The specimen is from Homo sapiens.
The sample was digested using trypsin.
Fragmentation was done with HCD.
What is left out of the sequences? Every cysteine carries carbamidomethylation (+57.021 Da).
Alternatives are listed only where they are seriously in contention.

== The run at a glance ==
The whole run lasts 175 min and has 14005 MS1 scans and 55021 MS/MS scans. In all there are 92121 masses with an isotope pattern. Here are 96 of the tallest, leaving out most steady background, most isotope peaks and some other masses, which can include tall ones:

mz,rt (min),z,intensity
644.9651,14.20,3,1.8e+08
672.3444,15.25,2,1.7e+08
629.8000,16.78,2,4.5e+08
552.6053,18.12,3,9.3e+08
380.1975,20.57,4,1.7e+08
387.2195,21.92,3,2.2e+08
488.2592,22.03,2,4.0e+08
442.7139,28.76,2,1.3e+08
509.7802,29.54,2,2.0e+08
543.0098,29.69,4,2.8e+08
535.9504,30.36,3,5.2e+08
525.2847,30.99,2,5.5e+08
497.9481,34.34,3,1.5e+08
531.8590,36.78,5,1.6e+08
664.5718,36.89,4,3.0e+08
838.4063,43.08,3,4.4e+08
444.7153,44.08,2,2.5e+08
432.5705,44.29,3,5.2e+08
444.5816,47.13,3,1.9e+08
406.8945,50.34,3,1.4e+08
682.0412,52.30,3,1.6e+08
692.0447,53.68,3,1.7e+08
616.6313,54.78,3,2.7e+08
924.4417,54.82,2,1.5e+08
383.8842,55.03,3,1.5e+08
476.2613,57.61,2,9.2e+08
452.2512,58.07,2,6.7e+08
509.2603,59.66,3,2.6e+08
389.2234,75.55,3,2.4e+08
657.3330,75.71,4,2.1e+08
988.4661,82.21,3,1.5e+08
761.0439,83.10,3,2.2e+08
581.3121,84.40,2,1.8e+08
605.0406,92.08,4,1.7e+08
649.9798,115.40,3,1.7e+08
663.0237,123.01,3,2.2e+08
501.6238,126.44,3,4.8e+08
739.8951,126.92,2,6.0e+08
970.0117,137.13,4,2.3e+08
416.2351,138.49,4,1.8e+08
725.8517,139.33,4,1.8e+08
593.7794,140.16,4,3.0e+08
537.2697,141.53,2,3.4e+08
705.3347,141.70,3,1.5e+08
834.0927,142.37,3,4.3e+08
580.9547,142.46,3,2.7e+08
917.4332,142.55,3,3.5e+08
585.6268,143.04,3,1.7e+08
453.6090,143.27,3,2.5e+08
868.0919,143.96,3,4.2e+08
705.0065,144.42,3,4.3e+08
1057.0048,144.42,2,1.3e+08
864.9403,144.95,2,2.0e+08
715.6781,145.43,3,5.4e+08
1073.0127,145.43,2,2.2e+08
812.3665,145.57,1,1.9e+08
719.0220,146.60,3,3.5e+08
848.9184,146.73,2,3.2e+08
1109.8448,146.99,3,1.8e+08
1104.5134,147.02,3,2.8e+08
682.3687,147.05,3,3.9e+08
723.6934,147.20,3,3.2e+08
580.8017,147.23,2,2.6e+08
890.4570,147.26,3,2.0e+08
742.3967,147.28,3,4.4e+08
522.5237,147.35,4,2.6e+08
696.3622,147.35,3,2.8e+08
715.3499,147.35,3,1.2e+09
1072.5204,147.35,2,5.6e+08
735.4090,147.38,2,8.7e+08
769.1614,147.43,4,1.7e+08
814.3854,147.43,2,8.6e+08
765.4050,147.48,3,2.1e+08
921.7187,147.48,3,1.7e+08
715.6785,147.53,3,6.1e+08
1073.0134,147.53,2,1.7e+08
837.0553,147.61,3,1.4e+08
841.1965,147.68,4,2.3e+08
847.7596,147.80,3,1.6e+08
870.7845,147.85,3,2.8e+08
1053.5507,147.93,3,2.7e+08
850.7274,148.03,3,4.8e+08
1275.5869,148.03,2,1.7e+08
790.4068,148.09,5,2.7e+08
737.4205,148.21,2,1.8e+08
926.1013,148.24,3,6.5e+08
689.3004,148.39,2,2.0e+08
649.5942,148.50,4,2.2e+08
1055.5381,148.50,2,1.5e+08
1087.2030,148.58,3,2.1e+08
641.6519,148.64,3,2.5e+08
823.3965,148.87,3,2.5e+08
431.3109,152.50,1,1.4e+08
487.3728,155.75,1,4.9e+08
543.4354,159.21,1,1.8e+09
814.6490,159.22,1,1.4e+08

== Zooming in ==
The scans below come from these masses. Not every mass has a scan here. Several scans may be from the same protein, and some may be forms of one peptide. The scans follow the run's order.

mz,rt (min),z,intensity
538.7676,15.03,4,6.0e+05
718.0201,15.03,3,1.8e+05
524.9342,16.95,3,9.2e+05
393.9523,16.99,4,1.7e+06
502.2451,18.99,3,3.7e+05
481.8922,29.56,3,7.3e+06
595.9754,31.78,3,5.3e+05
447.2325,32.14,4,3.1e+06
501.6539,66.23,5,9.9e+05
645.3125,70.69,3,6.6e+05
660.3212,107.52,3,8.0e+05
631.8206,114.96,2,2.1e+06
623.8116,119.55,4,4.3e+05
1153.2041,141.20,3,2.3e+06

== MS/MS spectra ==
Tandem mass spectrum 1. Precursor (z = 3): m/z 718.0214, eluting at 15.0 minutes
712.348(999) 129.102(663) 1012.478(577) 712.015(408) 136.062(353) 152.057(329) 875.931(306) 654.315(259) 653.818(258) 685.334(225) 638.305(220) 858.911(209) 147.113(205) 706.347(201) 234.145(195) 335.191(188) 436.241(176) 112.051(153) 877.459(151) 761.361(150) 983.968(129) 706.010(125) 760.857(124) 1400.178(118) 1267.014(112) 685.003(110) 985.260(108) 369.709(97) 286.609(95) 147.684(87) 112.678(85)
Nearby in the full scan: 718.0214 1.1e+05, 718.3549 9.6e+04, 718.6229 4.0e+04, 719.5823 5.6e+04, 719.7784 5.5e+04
Top hit: KGSEASAASRQSDTSGPVTTSK
Match probability: 90%
Fragment assignments:
712.348(999)[precursor-NH3+++] 129.102(663)[y_1-H2O] 1012.478(577)[y_21++] 712.015(408)[precursor-H2O+++] 136.062(353)[unknown] 152.057(329)[unknown] 875.931(306)[y_18++] 654.315(259)[unknown] 653.818(258)[unknown] 685.334(225)[unknown] 638.305(220)[b_13++] 858.911(209)[b_18++] 147.113(205)[y_1] 706.347(201)[unknown] 234.145(195)[y_2] 335.191(188)[y_3] 436.241(176)[y_4] 112.051(153)[unknown] 877.459(151)[y_9] 761.361(150)[b_16++ isotope] 983.968(129)[y_20++] 706.010(125)[unknown] 760.857(124)[b_16++] 1400.178(118)[unknown] 1267.014(112)[unknown] 685.003(110)[unknown] 985.260(108)[unknown] 369.709(97)[unknown] 286.609(95)[unknown] 147.684(87)[unknown] 112.678(85)[unknown]

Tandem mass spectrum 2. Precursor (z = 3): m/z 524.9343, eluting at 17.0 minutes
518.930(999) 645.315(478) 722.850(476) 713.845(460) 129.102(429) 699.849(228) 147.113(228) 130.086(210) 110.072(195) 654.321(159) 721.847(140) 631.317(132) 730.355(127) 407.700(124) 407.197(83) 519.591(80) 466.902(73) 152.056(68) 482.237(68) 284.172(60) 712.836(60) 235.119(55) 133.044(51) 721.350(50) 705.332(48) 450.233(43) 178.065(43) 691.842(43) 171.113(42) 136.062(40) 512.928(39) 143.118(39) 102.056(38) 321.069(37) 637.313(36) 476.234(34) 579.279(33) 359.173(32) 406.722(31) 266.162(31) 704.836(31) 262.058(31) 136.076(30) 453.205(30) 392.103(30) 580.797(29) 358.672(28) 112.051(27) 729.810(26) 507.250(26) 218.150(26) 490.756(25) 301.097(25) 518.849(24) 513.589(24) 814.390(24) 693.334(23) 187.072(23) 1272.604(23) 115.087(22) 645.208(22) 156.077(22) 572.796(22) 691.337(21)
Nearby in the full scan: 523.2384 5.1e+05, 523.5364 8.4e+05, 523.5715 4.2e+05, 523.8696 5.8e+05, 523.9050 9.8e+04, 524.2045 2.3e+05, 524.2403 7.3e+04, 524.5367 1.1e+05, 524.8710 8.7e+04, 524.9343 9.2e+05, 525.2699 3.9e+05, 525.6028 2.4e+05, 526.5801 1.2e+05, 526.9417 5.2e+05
Top hit: IGEEARRYQGEHK
Match probability: 99%
Fragment assignments:
518.930(999)[precursor-H2O+++] 645.315(478)[b_11++] 722.850(476)[unknown] 713.845(460)[b_12++] 129.102(429)[y_1-H2O] 699.849(228)[unknown] 147.113(228)[y_1] 130.086(210)[y_1-NH3] 110.072(195)[imm(H)] 654.321(159)[unknown] 721.847(140)[y_12-NH3++] 631.317(132)[unknown] 730.355(127)[y_12++] 407.700(124)[unknown] 407.197(83)[unknown] 519.591(80)[unknown] 466.902(73)[unknown] 152.056(68)[unknown] 482.237(68)[unknown] 284.172(60)[y_2] 712.836(60)[unknown] 235.119(55)[unknown] 133.044(51)[unknown] 721.350(50)[y_12-H2O++] 705.332(48)[b_12-NH3++] 450.233(43)[y_7-H2O++] 178.065(43)[unknown] 691.842(43)[unknown] 171.113(42)[b_2] 136.062(40)[unknown] 512.928(39)[unknown] 143.118(39)[a_2] 102.056(38)[imm(E)] 321.069(37)[unknown] 637.313(36)[unknown] 476.234(34)[unknown] 579.279(33)[unknown] 359.173(32)[unknown] 406.722(31)[b_7++] 266.162(31)[y_2-H2O] 704.836(31)[b_12-H2O++] 262.058(31)[unknown] 136.076(30)[imm(Y)] 453.205(30)[y_4-NH3] 392.103(30)[unknown] 580.797(29)[b_10++] 358.672(28)[unknown] 112.051(27)[unknown] 729.810(26)[unknown] 507.250(26)[unknown] 218.150(26)[unknown] 490.756(25)[unknown] 301.097(25)[unknown] 518.849(24)[unknown] 513.589(24)[unknown] 814.390(24)[unknown] 693.334(23)[y_11-NH3++] 187.072(23)[internal-GE] 1272.604(23)[b_11-NH3] 115.087(22)[unknown] 645.208(22)[unknown] 156.077(22)[unknown] 572.796(22)[y_9++] 691.337(21)[unknown]

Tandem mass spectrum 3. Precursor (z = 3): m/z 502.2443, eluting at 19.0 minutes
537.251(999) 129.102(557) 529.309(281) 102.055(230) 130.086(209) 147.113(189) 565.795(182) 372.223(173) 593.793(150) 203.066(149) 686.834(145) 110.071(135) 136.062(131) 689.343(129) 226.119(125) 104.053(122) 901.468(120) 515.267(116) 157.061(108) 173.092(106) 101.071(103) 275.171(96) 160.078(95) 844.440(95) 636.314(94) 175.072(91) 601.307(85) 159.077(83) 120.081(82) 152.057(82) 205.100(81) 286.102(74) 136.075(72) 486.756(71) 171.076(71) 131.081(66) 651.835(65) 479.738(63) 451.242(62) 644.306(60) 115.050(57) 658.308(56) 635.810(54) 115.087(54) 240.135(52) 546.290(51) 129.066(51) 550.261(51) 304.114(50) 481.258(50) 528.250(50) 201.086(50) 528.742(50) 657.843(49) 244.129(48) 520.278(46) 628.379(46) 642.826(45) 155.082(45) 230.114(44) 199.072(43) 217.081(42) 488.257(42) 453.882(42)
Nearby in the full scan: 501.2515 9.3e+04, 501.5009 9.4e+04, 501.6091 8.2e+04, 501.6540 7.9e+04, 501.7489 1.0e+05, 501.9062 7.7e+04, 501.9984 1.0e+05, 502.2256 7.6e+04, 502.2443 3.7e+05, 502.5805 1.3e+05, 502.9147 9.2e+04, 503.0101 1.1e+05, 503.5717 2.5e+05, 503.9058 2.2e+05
Top hit: SDTATGAGSEVPREK
Match probability: 99%
Fragment assignments:
537.251(999)[unknown] 129.102(557)[y_1-H2O] 529.309(281)[y_4] 102.055(230)[imm(E)] 130.086(209)[y_1-NH3] 147.113(189)[y_1] 565.795(182)[y_11++] 372.223(173)[unknown] 593.793(150)[unknown] 203.066(149)[b_2] 686.834(145)[unknown] 110.071(135)[unknown] 136.062(131)[unknown] 689.343(129)[unknown] 226.119(125)[unknown] 104.053(122)[unknown] 901.468(120)[y_8] 515.267(116)[y_10++] 157.061(108)[unknown] 173.092(106)[unknown] 101.071(103)[unknown] 275.171(96)[unknown] 160.078(95)[unknown] 844.440(95)[y_7] 636.314(94)[unknown] 175.072(91)[a_2] 601.307(85)[y_12++] 159.077(83)[unknown] 120.081(82)[unknown] 152.057(82)[unknown] 205.100(81)[unknown] 286.102(74)[b_3-H2O] 136.075(72)[unknown] 486.756(71)[y_9++] 171.076(71)[unknown] 131.081(66)[unknown] 651.835(65)[y_13++] 479.738(63)[unknown] 451.242(62)[y_8++] 644.306(60)[unknown] 115.050(57)[unknown] 658.308(56)[unknown] 635.810(54)[unknown] 115.087(54)[unknown] 240.135(52)[unknown] 546.290(51)[unknown] 129.066(51)[unknown] 550.261(51)[unknown] 304.114(50)[b_3] 481.258(50)[unknown] 528.250(50)[unknown] 201.086(50)[unknown] 528.742(50)[unknown] 657.843(49)[unknown] 244.129(48)[unknown] 520.278(46)[unknown] 628.379(46)[y_5] 642.826(45)[y_13-H2O++] 155.082(45)[unknown] 230.114(44)[internal-ATG] 199.072(43)[unknown] 217.081(42)[unknown] 488.257(42)[unknown] 453.882(42)[unknown]

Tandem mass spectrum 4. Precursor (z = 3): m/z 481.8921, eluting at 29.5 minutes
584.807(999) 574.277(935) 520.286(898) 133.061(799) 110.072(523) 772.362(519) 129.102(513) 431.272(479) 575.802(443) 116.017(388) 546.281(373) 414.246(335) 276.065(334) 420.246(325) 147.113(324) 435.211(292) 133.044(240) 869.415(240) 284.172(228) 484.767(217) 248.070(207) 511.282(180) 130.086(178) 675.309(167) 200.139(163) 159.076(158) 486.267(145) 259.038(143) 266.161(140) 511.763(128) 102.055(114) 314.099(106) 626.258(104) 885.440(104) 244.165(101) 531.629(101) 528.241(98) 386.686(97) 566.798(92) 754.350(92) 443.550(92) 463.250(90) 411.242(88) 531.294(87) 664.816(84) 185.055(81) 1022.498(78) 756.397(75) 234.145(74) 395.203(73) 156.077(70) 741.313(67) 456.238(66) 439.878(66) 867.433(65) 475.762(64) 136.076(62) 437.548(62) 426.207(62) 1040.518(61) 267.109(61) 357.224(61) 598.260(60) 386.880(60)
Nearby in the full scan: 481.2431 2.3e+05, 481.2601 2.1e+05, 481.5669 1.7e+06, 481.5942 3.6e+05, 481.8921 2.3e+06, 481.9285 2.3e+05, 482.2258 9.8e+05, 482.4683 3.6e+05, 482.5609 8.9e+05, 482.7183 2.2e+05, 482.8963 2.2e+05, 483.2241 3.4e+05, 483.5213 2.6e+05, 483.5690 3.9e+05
Top hit: DCEAEVRAAASHK
Match probability: 99%
Fragment assignments:
584.807(999)[y_11++] 574.277(935)[unknown] 520.286(898)[y_10++] 133.061(799)[unknown] 110.072(523)[imm(H)] 772.362(519)[unknown] 129.102(513)[y_1-H2O] 431.272(479)[unknown] 575.802(443)[y_11-H2O++] 116.017(388)[unknown] 546.281(373)[unknown] 414.246(335)[unknown] 276.065(334)[b_2] 420.246(325)[y_8++] 147.113(324)[y_1] 435.211(292)[unknown] 133.044(240)[imm(C(cam))] 869.415(240)[unknown] 284.172(228)[y_2] 484.767(217)[y_9++] 248.070(207)[a_2] 511.282(180)[y_10-H2O++] 130.086(178)[y_1-NH3] 675.309(167)[unknown] 200.139(163)[unknown] 159.076(158)[unknown] 486.267(145)[unknown] 259.038(143)[unknown] 266.161(140)[y_2-H2O] 511.763(128)[unknown] 102.055(114)[imm(E)] 314.099(106)[unknown] 626.258(104)[unknown] 885.440(104)[unknown] 244.165(101)[unknown] 531.629(101)[unknown] 528.241(98)[unknown] 386.686(97)[unknown] 566.798(92)[unknown] 754.350(92)[unknown] 443.550(92)[y_12+++] 463.250(90)[unknown] 411.242(88)[y_8-H2O++] 531.294(87)[unknown] 664.816(84)[y_12++] 185.055(81)[unknown] 1022.498(78)[unknown] 756.397(75)[unknown] 234.145(74)[unknown] 395.203(73)[unknown] 156.077(70)[unknown] 741.313(67)[unknown] 456.238(66)[unknown] 439.878(66)[unknown] 867.433(65)[unknown] 475.762(64)[y_9-H2O++] 136.076(62)[unknown] 437.548(62)[unknown] 426.207(62)[unknown] 1040.518(61)[unknown] 267.109(61)[unknown] 357.224(61)[unknown] 598.260(60)[unknown] 386.880(60)[unknown]
Probably mixed in: RVTGCPPFDEHK (3+), giving 357.224 -> b_3 | 414.246 -> b_4 | 528.241 -> y_4 | 574.277 -> b_5 | 675.309 -> y_5 | 772.362 -> y_6 | 869.415 -> y_7

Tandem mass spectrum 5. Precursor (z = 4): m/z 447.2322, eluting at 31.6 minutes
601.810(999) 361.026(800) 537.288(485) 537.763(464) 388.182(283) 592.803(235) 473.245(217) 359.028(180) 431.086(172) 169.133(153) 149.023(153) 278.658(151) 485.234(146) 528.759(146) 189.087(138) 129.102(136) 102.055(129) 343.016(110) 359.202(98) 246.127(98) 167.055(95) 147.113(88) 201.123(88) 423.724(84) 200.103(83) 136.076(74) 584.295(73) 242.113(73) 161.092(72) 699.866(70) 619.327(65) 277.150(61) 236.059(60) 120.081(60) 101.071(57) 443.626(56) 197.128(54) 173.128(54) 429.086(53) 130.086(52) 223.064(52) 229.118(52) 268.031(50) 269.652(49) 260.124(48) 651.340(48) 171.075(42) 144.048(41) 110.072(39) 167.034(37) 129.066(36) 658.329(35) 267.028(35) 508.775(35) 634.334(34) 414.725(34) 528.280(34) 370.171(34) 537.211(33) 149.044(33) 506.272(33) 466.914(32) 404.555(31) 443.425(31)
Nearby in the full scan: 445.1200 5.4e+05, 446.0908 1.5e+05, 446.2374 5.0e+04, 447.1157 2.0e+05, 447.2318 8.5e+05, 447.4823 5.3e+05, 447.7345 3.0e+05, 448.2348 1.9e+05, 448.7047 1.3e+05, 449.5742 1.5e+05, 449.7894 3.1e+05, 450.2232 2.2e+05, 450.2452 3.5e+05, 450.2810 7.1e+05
Top hit: TSAQPVEGAVEERERK
Match probability: 99%
Fragment assignments:
601.810(999)[y_10++] 361.026(800)[unknown] 537.288(485)[y_9++] 537.763(464)[unknown] 388.182(283)[b_4] 592.803(235)[y_10-H2O++] 473.245(217)[unknown] 359.028(180)[unknown] 431.086(172)[unknown] 169.133(153)[internal-PV-CO] 149.023(153)[unknown] 278.658(151)[unknown] 485.234(146)[b_5] 528.759(146)[unknown] 189.087(138)[b_2] 129.102(136)[y_1-H2O] 102.055(129)[imm(E)] 343.016(110)[unknown] 359.202(98)[y_5++] 246.127(98)[unknown] 167.055(95)[unknown] 147.113(88)[y_1] 201.123(88)[internal-VE-CO] 423.724(84)[y_6++] 200.103(83)[internal-AQ] 136.076(74)[unknown] 584.295(73)[b_6] 242.113(73)[b_3-H2O] 161.092(72)[a_2] 699.866(70)[y_12++] 619.327(65)[unknown] 277.150(61)[unknown] 236.059(60)[unknown] 120.081(60)[unknown] 101.071(57)[imm(Q)] 443.626(56)[unknown] 197.128(54)[internal-PV] 173.128(54)[unknown] 429.086(53)[unknown] 130.086(52)[y_1-NH3] 223.064(52)[unknown] 229.118(52)[internal-VE] 268.031(50)[unknown] 269.652(49)[unknown] 260.124(48)[b_3] 651.340(48)[y_11++] 171.075(42)[b_2-H2O] 144.048(41)[unknown] 110.072(39)[unknown] 167.034(37)[unknown] 129.066(36)[internal-GA] 658.329(35)[unknown] 267.028(35)[unknown] 508.775(35)[y_8++] 634.334(34)[unknown] 414.725(34)[unknown] 528.280(34)[y_9-H2O++] 370.171(34)[b_4-H2O] 537.211(33)[unknown] 149.044(33)[unknown] 506.272(33)[unknown] 466.914(32)[y_12+++] 404.555(31)[unknown] 443.425(31)[unknown]

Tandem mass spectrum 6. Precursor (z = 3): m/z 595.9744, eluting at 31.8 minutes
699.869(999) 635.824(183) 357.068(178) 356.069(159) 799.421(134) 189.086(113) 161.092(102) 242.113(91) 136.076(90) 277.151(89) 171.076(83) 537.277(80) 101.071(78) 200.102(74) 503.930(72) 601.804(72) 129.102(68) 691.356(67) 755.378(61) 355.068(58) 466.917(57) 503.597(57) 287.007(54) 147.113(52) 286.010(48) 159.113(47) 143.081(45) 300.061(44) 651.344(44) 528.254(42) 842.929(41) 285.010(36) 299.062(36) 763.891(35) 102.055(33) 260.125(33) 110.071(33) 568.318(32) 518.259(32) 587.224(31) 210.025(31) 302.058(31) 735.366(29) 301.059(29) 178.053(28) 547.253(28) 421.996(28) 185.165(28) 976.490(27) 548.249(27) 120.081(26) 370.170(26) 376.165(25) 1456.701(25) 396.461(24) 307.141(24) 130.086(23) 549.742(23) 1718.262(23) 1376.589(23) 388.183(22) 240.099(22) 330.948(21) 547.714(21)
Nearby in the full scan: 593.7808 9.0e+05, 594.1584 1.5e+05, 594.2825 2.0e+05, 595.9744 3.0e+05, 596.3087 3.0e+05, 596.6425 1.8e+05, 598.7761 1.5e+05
The same neutral mass as scan 5, in a different charge state and at about the same time. Recurring here: that scan's b_2, b_3, b_4, y_1, y_10++, y_11++ and y_12++.
Top hit: TSAQPVEGAVEERERK
Match probability: 90%
Fragment assignments:
699.869(999)[y_12++] 635.824(183)[unknown] 357.068(178)[unknown] 356.069(159)[unknown] 799.421(134)[y_14++] 189.086(113)[b_2] 161.092(102)[a_2] 242.113(91)[b_3-H2O] 136.076(90)[unknown] 277.151(89)[unknown] 171.076(83)[b_2-H2O] 537.277(80)[unknown] 101.071(78)[imm(Q)] 200.102(74)[internal-AQ] 503.930(72)[unknown] 601.804(72)[y_10++] 129.102(68)[y_1-H2O] 691.356(67)[y_12-NH3++] 755.378(61)[y_13-NH3++] 355.068(58)[unknown] 466.917(57)[unknown] 503.597(57)[unknown] 287.007(54)[unknown] 147.113(52)[y_1] 286.010(48)[unknown] 159.113(47)[unknown] 143.081(45)[unknown] 300.061(44)[unknown] 651.344(44)[y_11++] 528.254(42)[unknown] 842.929(41)[y_15++] 285.010(36)[unknown] 299.062(36)[unknown] 763.891(35)[y_13++] 102.055(33)[imm(E)] 260.125(33)[b_3] 110.071(33)[unknown] 568.318(32)[unknown] 518.259(32)[unknown] 587.224(31)[unknown] 210.025(31)[unknown] 302.058(31)[unknown] 735.366(29)[unknown] 301.059(29)[unknown] 178.053(28)[unknown] 547.253(28)[unknown] 421.996(28)[unknown] 185.165(28)[unknown] 976.490(27)[unknown] 548.249(27)[unknown] 120.081(26)[unknown] 370.170(26)[b_4-H2O] 376.165(25)[unknown] 1456.701(25)[unknown] 396.461(24)[unknown] 307.141(24)[unknown] 130.086(23)[y_1-NH3] 549.742(23)[unknown] 1718.262(23)[unknown] 1376.589(23)[unknown] 388.183(22)[b_4] 240.099(22)[unknown] 330.948(21)[unknown] 547.714(21)[unknown]

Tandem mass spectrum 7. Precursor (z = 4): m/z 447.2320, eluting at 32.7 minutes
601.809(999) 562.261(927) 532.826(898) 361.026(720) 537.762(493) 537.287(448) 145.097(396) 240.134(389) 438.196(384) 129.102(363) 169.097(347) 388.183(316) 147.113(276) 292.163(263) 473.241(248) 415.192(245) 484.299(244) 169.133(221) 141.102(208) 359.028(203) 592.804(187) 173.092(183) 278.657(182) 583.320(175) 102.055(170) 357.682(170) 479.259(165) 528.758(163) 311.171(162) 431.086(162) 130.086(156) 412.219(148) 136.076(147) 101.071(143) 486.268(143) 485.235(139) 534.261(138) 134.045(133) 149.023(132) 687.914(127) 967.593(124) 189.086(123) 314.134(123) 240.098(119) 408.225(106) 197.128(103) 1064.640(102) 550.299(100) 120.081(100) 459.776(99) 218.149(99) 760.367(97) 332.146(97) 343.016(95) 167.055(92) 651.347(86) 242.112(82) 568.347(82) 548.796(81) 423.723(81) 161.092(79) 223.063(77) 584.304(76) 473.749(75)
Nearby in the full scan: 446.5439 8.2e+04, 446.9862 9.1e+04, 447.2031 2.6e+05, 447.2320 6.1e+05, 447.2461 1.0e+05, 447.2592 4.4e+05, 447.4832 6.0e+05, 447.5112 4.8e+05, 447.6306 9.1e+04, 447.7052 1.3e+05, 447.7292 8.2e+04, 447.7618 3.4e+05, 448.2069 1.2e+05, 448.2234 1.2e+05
Same precursor as scan 5. Shared peaks include scan 5's b_4, b_5, b_6, y_1, y_6++, y_9++, y_10++ and y_11++.
Top hit: TSAQPVEGAVEERERK
Match probability: 90%
Fragment assignments:
601.809(999)[y_10++] 562.261(927)[unknown] 532.826(898)[unknown] 361.026(720)[unknown] 537.762(493)[unknown] 537.287(448)[y_9++] 145.097(396)[unknown] 240.134(389)[unknown] 438.196(384)[unknown] 129.102(363)[y_1-H2O] 169.097(347)[unknown] 388.183(316)[b_4] 147.113(276)[y_1] 292.163(263)[unknown] 473.241(248)[unknown] 415.192(245)[internal-EER] 484.299(244)[unknown] 169.133(221)[unknown] 141.102(208)[unknown] 359.028(203)[unknown] 592.804(187)[y_10-H2O++] 173.092(183)[unknown] 278.657(182)[unknown] 583.320(175)[unknown] 102.055(170)[imm(E)] 357.682(170)[unknown] 479.259(165)[unknown] 528.758(163)[unknown] 311.171(162)[unknown] 431.086(162)[unknown] 130.086(156)[y_1-NH3] 412.219(148)[unknown] 136.076(147)[unknown] 101.071(143)[imm(Q)] 486.268(143)[unknown] 485.235(139)[b_5] 534.261(138)[unknown] 134.045(133)[unknown] 149.023(132)[unknown] 687.914(127)[unknown] 967.593(124)[unknown] 189.086(123)[b_2] 314.134(123)[unknown] 240.098(119)[unknown] 408.225(106)[unknown] 197.128(103)[unknown] 1064.640(102)[unknown] 550.299(100)[unknown] 120.081(100)[unknown] 459.776(99)[unknown] 218.149(99)[unknown] 760.367(97)[unknown] 332.146(97)[unknown] 343.016(95)[unknown] 167.055(92)[unknown] 651.347(86)[y_11++] 242.112(82)[b_3-H2O] 568.347(82)[unknown] 548.796(81)[unknown] 423.723(81)[y_6++] 161.092(79)[a_2] 223.063(77)[unknown] 584.304(76)[b_6] 473.749(75)[unknown]

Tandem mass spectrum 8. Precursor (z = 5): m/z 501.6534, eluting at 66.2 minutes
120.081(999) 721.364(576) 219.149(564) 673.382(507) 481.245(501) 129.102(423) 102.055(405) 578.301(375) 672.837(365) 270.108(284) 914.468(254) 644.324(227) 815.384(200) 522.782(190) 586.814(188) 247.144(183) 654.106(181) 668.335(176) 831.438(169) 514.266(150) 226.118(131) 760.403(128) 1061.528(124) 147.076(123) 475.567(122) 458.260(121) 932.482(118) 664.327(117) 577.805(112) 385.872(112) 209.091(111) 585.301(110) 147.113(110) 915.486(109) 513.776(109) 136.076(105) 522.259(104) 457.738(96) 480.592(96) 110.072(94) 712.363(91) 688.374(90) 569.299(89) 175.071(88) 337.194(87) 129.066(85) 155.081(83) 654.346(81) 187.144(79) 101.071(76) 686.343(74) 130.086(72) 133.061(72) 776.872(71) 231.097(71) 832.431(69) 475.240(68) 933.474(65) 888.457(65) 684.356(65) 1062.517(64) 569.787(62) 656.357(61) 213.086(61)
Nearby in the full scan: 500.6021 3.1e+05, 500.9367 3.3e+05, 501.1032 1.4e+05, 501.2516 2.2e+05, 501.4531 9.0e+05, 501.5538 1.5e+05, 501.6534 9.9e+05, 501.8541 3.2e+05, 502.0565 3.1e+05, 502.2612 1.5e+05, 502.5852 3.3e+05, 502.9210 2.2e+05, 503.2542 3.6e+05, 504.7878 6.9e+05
Top hit: FVLRDEATEPGDQENKPCRIK as its M+2 isotope
Match probability: 99%
Fragment assignments:
120.081(999)[imm(F)] 721.364(576)[y_12++] 219.149(564)[a_2] 673.382(507)[y_5] 481.245(501)[y_12+++] 129.102(423)[y_1-H2O] 102.055(405)[imm(E)] 578.301(375)[y_9-NH3++] 672.837(365)[y_11++] 270.108(284)[internal-PGD] 914.468(254)[b_8-H2O] 644.324(227)[y_10++] 815.384(200)[unknown] 522.782(190)[y_8++] 586.814(188)[y_9++] 247.144(183)[b_2] 654.106(181)[unknown] 668.335(176)[unknown] 831.438(169)[b_7] 514.266(150)[y_8-NH3++] 226.118(131)[unknown] 760.403(128)[b_6] 1061.528(124)[b_9] 147.076(123)[unknown] 475.567(122)[unknown] 458.260(121)[y_7++] 932.482(118)[b_8] 664.327(117)[y_11-NH3++] 577.805(112)[y_9-H2O++] 385.872(112)[unknown] 209.091(111)[unknown] 585.301(110)[unknown] 147.113(110)[y_1] 915.486(109)[unknown] 513.776(109)[y_8-H2O++] 136.076(105)[unknown] 522.259(104)[b_9-H2O++] 457.738(96)[b_8-H2O++] 480.592(96)[unknown] 110.072(94)[unknown] 712.363(91)[y_12-H2O++] 688.374(90)[unknown] 569.299(89)[unknown] 175.071(88)[unknown] 337.194(87)[y_5++] 129.066(85)[unknown] 155.081(83)[internal-PG] 654.346(81)[unknown] 187.144(79)[unknown] 101.071(76)[imm(Q)] 686.343(74)[unknown] 130.086(72)[y_1-NH3] 133.061(72)[unknown] 776.872(71)[unknown] 231.097(71)[internal-TE] 832.431(69)[unknown] 475.240(68)[unknown] 933.474(65)[unknown] 888.457(65)[unknown] 684.356(65)[unknown] 1062.517(64)[unknown] 569.787(62)[unknown] 656.357(61)[y_5-NH3] 213.086(61)[internal-TE-H2O]

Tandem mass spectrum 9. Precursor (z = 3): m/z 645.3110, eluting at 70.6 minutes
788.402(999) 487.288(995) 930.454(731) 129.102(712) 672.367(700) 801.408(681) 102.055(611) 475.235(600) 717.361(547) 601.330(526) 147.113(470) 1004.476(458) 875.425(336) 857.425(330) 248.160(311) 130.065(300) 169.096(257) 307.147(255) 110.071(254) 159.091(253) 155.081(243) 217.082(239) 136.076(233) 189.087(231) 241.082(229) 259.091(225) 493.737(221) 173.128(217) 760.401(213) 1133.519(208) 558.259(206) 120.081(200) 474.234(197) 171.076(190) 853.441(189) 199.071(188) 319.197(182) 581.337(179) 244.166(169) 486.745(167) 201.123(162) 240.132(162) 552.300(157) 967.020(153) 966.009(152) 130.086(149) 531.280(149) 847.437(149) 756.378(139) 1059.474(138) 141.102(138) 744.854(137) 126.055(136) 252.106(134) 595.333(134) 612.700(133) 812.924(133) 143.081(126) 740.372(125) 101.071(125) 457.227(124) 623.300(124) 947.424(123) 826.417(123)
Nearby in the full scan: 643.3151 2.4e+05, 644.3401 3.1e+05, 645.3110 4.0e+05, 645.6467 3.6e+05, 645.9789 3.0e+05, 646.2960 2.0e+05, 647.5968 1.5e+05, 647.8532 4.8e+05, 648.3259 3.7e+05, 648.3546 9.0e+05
Top hit: SLRSSWASEEEANPAATK
Match probability: 99%
Fragment assignments:
788.402(999)[b_7] 487.288(995)[y_5] 930.454(731)[y_9] 129.102(712)[y_1-H2O] 672.367(700)[y_7] 801.408(681)[y_8] 102.055(611)[imm(E)] 475.235(600)[unknown] 717.361(547)[b_6] 601.330(526)[y_6] 147.113(470)[y_1] 1004.476(458)[b_9] 875.425(336)[b_8] 857.425(330)[b_8-H2O] 248.160(311)[y_2] 130.065(300)[unknown] 169.096(257)[internal-PA] 307.147(255)[unknown] 110.071(254)[unknown] 159.091(253)[imm(W)] 155.081(243)[unknown] 217.082(239)[internal-SE] 136.076(233)[unknown] 189.087(231)[internal-SE-CO] 241.082(229)[internal-EE-H2O] 259.091(225)[internal-EE] 493.737(221)[b_9-H2O++] 173.128(217)[a_2] 760.401(213)[unknown] 1133.519(208)[b_10] 558.259(206)[b_10-H2O++] 120.081(200)[unknown] 474.234(197)[unknown] 171.076(190)[unknown] 853.441(189)[unknown] 199.071(188)[internal-SE-H2O] 319.197(182)[y_3] 581.337(179)[unknown] 244.166(169)[unknown] 486.745(167)[unknown] 201.123(162)[b_2] 240.132(162)[internal-PAA] 552.300(157)[unknown] 967.020(153)[unknown] 966.009(152)[unknown] 130.086(149)[y_1-NH3] 531.280(149)[unknown] 847.437(149)[a_8] 756.378(139)[unknown] 1059.474(138)[unknown] 141.102(138)[internal-PA-CO] 744.854(137)[unknown] 126.055(136)[unknown] 252.106(134)[unknown] 595.333(134)[unknown] 612.700(133)[unknown] 812.924(133)[unknown] 143.081(126)[internal-AA] 740.372(125)[unknown] 101.071(125)[unknown] 457.227(124)[unknown] 623.300(124)[unknown] 947.424(123)[unknown] 826.417(123)[unknown]

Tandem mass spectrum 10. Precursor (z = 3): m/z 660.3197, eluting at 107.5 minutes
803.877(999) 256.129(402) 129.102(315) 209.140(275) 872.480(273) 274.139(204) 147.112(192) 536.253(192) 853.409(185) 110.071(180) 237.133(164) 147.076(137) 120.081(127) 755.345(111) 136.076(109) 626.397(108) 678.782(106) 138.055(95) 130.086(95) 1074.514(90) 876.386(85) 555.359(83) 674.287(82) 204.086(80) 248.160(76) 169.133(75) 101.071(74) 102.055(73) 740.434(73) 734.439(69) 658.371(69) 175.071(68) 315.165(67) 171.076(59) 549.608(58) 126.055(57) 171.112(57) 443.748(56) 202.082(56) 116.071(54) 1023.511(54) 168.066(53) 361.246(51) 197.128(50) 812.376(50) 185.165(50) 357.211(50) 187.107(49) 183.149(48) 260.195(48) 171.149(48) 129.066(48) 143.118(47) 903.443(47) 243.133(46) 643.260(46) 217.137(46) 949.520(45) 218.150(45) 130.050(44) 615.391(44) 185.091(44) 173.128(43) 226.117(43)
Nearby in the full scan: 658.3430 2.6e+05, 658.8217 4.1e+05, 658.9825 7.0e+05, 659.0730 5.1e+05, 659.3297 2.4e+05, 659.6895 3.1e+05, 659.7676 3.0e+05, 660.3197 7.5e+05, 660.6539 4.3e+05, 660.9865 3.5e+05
Top hit: SSVVPCELACRTQCALK
Match probability: 90%
Fragment assignments:
803.877(999)[y_13++] 256.129(402)[b_3-H2O] 129.102(315)[y_1-H2O] 209.140(275)[unknown] 872.480(273)[unknown] 274.139(204)[b_3] 147.112(192)[y_1] 536.253(192)[unknown] 853.409(185)[y_14++] 110.071(180)[unknown] 237.133(164)[unknown] 147.076(137)[a_2] 120.081(127)[unknown] 755.345(111)[y_12++] 136.076(109)[unknown] 626.397(108)[unknown] 678.782(106)[unknown] 138.055(95)[unknown] 130.086(95)[y_1-NH3] 1074.514(90)[unknown] 876.386(85)[unknown] 555.359(83)[unknown] 674.287(82)[unknown] 204.086(80)[unknown] 248.160(76)[unknown] 169.133(75)[unknown] 101.071(74)[imm(Q)] 102.055(73)[imm(E)] 740.434(73)[unknown] 734.439(69)[unknown] 658.371(69)[unknown] 175.071(68)[b_2] 315.165(67)[unknown] 171.076(59)[unknown] 549.608(58)[unknown] 126.055(57)[unknown] 171.112(57)[unknown] 443.748(56)[unknown] 202.082(56)[unknown] 116.071(54)[unknown] 1023.511(54)[unknown] 168.066(53)[unknown] 361.246(51)[unknown] 197.128(50)[unknown] 812.376(50)[unknown] 185.165(50)[unknown] 357.211(50)[unknown] 187.107(49)[unknown] 183.149(48)[unknown] 260.195(48)[y_2] 171.149(48)[unknown] 129.066(48)[unknown] 143.118(47)[unknown] 903.443(47)[unknown] 243.133(46)[unknown] 643.260(46)[unknown] 217.137(46)[unknown] 949.520(45)[unknown] 218.150(45)[unknown] 130.050(44)[unknown] 615.391(44)[unknown] 185.091(44)[unknown] 173.128(43)[unknown] 226.117(43)[unknown]

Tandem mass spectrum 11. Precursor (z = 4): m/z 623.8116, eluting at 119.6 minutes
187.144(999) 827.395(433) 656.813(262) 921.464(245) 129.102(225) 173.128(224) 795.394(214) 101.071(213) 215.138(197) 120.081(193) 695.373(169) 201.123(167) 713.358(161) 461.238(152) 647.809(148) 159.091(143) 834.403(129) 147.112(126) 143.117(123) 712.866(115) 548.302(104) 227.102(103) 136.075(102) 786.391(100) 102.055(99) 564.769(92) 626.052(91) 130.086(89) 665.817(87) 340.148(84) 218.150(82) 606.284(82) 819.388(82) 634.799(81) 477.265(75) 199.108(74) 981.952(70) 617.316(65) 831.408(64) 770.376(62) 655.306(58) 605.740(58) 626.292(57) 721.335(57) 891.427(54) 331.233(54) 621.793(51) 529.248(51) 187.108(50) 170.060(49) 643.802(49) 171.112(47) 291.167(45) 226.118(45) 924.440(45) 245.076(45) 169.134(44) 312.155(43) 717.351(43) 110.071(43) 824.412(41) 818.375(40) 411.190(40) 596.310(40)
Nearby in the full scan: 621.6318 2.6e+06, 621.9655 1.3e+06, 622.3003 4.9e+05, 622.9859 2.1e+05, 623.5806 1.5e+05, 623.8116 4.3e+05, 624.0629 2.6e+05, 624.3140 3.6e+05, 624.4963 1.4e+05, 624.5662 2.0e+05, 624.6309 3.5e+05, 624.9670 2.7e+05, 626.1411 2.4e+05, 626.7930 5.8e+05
Top hit: DVFHNHGIHATTIQPEFASVGSK
Match probability: 90%
Fragment assignments:
187.144(999)[unknown] 827.395(433)[unknown] 656.813(262)[b_12-H2O++] 921.464(245)[y_9] 129.102(225)[y_1-H2O] 173.128(224)[unknown] 795.394(214)[unknown] 101.071(213)[imm(Q)] 215.138(197)[unknown] 120.081(193)[imm(F)] 695.373(169)[y_7] 201.123(167)[unknown] 713.358(161)[b_13-H2O++] 461.238(152)[y_9++] 647.809(148)[unknown] 159.091(143)[unknown] 834.403(129)[unknown] 147.112(126)[y_1] 143.117(123)[unknown] 712.866(115)[unknown] 548.302(104)[y_6] 227.102(103)[unknown] 136.075(102)[unknown] 786.391(100)[b_14++] 102.055(99)[imm(E)] 564.769(92)[b_10++] 626.052(91)[unknown] 130.086(89)[y_1-NH3] 665.817(87)[b_12++] 340.148(84)[unknown] 218.150(82)[unknown] 606.284(82)[b_11-H2O++] 819.388(82)[unknown] 634.799(81)[unknown] 477.265(75)[y_5] 199.108(74)[unknown] 981.952(70)[unknown] 617.316(65)[unknown] 831.408(64)[precursor+++] 770.376(62)[unknown] 655.306(58)[unknown] 605.740(58)[unknown] 626.292(57)[unknown] 721.335(57)[unknown] 891.427(54)[unknown] 331.233(54)[unknown] 621.793(51)[unknown] 529.248(51)[b_9++] 187.108(50)[a_2] 170.060(49)[unknown] 643.802(49)[unknown] 171.112(47)[unknown] 291.167(45)[y_3] 226.118(45)[unknown] 924.440(45)[unknown] 245.076(45)[unknown] 169.134(44)[unknown] 312.155(43)[unknown] 717.351(43)[unknown] 110.071(43)[imm(H)] 824.412(41)[y_8] 818.375(40)[unknown] 411.190(40)[unknown] 596.310(40)[unknown]

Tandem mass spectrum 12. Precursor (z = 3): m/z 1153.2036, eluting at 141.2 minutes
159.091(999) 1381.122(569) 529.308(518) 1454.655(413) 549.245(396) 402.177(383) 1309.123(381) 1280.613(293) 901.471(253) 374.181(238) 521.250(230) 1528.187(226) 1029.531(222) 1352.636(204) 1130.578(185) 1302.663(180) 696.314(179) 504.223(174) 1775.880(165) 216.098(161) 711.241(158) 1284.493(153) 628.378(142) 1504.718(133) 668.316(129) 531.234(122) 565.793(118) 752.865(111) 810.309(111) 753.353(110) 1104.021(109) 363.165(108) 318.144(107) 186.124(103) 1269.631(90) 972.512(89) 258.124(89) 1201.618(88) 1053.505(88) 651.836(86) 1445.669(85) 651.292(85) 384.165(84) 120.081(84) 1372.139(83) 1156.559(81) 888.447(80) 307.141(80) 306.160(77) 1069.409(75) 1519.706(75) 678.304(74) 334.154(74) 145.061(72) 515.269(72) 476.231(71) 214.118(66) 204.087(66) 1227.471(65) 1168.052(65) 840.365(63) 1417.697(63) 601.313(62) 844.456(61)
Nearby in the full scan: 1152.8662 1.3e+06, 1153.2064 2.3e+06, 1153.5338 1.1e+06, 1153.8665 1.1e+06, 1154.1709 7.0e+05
Top hit: SGAWFFGSGPQQTSQDGTLSDTATGAGSEVPREK as its M+1 isotope
Match probability: 99%
Fragment assignments:
159.091(999)[imm(W)] 1381.122(569)[unknown] 529.308(518)[y_4] 1454.655(413)[unknown] 549.245(396)[b_5] 402.177(383)[b_4] 1309.123(381)[y_26++] 1280.613(293)[y_25++] 901.471(253)[y_8] 374.181(238)[a_4] 521.250(230)[a_5] 1528.187(226)[unknown] 1029.531(222)[y_10] 1352.636(204)[y_27++] 1130.578(185)[y_11] 1302.663(180)[y_13] 696.314(179)[b_6] 504.223(174)[unknown] 1775.880(165)[y_18] 216.098(161)[b_3] 711.241(158)[unknown] 1284.493(153)[unknown] 628.378(142)[y_5] 1504.718(133)[y_15] 668.316(129)[a_6] 531.234(122)[b_5-H2O] 565.793(118)[y_11++] 752.865(111)[y_15++] 810.309(111)[unknown] 753.353(110)[unknown] 1104.021(109)[y_22++] 363.165(108)[unknown] 318.144(107)[unknown] 186.124(103)[unknown] 1269.631(90)[unknown] 972.512(89)[y_9] 258.124(89)[internal-AW] 1201.618(88)[y_12] 1053.505(88)[y_21++] 651.836(86)[y_13++] 1445.669(85)[y_29-H2O++] 651.292(85)[unknown] 384.165(84)[b_4-H2O] 120.081(84)[imm(F)] 1372.139(83)[y_28-H2O++] 1156.559(81)[unknown] 888.447(80)[y_18++] 307.141(80)[unknown] 306.160(77)[internal-WF-CO] 1069.409(75)[unknown] 1519.706(75)[y_30-NH3++] 678.304(74)[b_6-H2O] 334.154(74)[internal-WF] 145.061(72)[b_2] 515.269(72)[y_10++] 476.231(71)[unknown] 214.118(66)[unknown] 204.087(66)[unknown] 1227.471(65)[unknown] 1168.052(65)[y_23++] 840.365(63)[b_8] 1417.697(63)[y_14] 601.313(62)[y_12++] 844.456(61)[y_7]

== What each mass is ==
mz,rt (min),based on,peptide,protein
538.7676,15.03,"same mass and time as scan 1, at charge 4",KGSEASAASRQSDTSGPVTTSK,HTT
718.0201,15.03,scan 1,KGSEASAASRQSDTSGPVTTSK,HTT
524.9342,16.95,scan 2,IGEEARRYQGEHK,RIMS1
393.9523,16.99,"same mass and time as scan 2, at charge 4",IGEEARRYQGEHK,RIMS1
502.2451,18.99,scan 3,SDTATGAGSEVPREK,RIMS1
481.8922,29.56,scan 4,DCEAEVRAAASHK,PPP2R1A
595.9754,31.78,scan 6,TSAQPVEGAVEERERK,RIMS1
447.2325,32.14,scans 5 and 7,TSAQPVEGAVEERERK,RIMS1
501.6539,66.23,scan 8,FVLRDEATEPGDQENKPCRIK as its M+2 isotope,HTT
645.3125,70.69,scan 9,SLRSSWASEEEANPAATK,HTT
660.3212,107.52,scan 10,SSVVPCELACRTQCALK,SLC30A1
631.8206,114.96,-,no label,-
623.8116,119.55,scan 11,DVFHNHGIHATTIQPEFASVGSK,SLC30A1
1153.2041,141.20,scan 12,SGAWFFGSGPQQTSQDGTLSDTATGAGSEVPREK as its M+1 isotope,RIMS1

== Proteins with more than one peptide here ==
- Scans 1, 8 and 9: 3 peptides of Huntingtin (HTT, P42858). These scans cover residues 647-667, 1104-1121 and 1202-1223 of its 3142 residues.
- Scans 2, 3, 5, 6, 7 and 12: 4 peptides of Regulating synaptic membrane exocytosis protein 1 (RIMS1, Q86UR5). These scans cover residues 98-110, 175-208 and 296-311 of its 1692 residues.
- Scans 10 and 11: 2 peptides of Proton-coupled zinc antiporter SLC30A1 (SLC30A1, Q9Y6M5). These scans cover residues 405-444 of its 507 residues.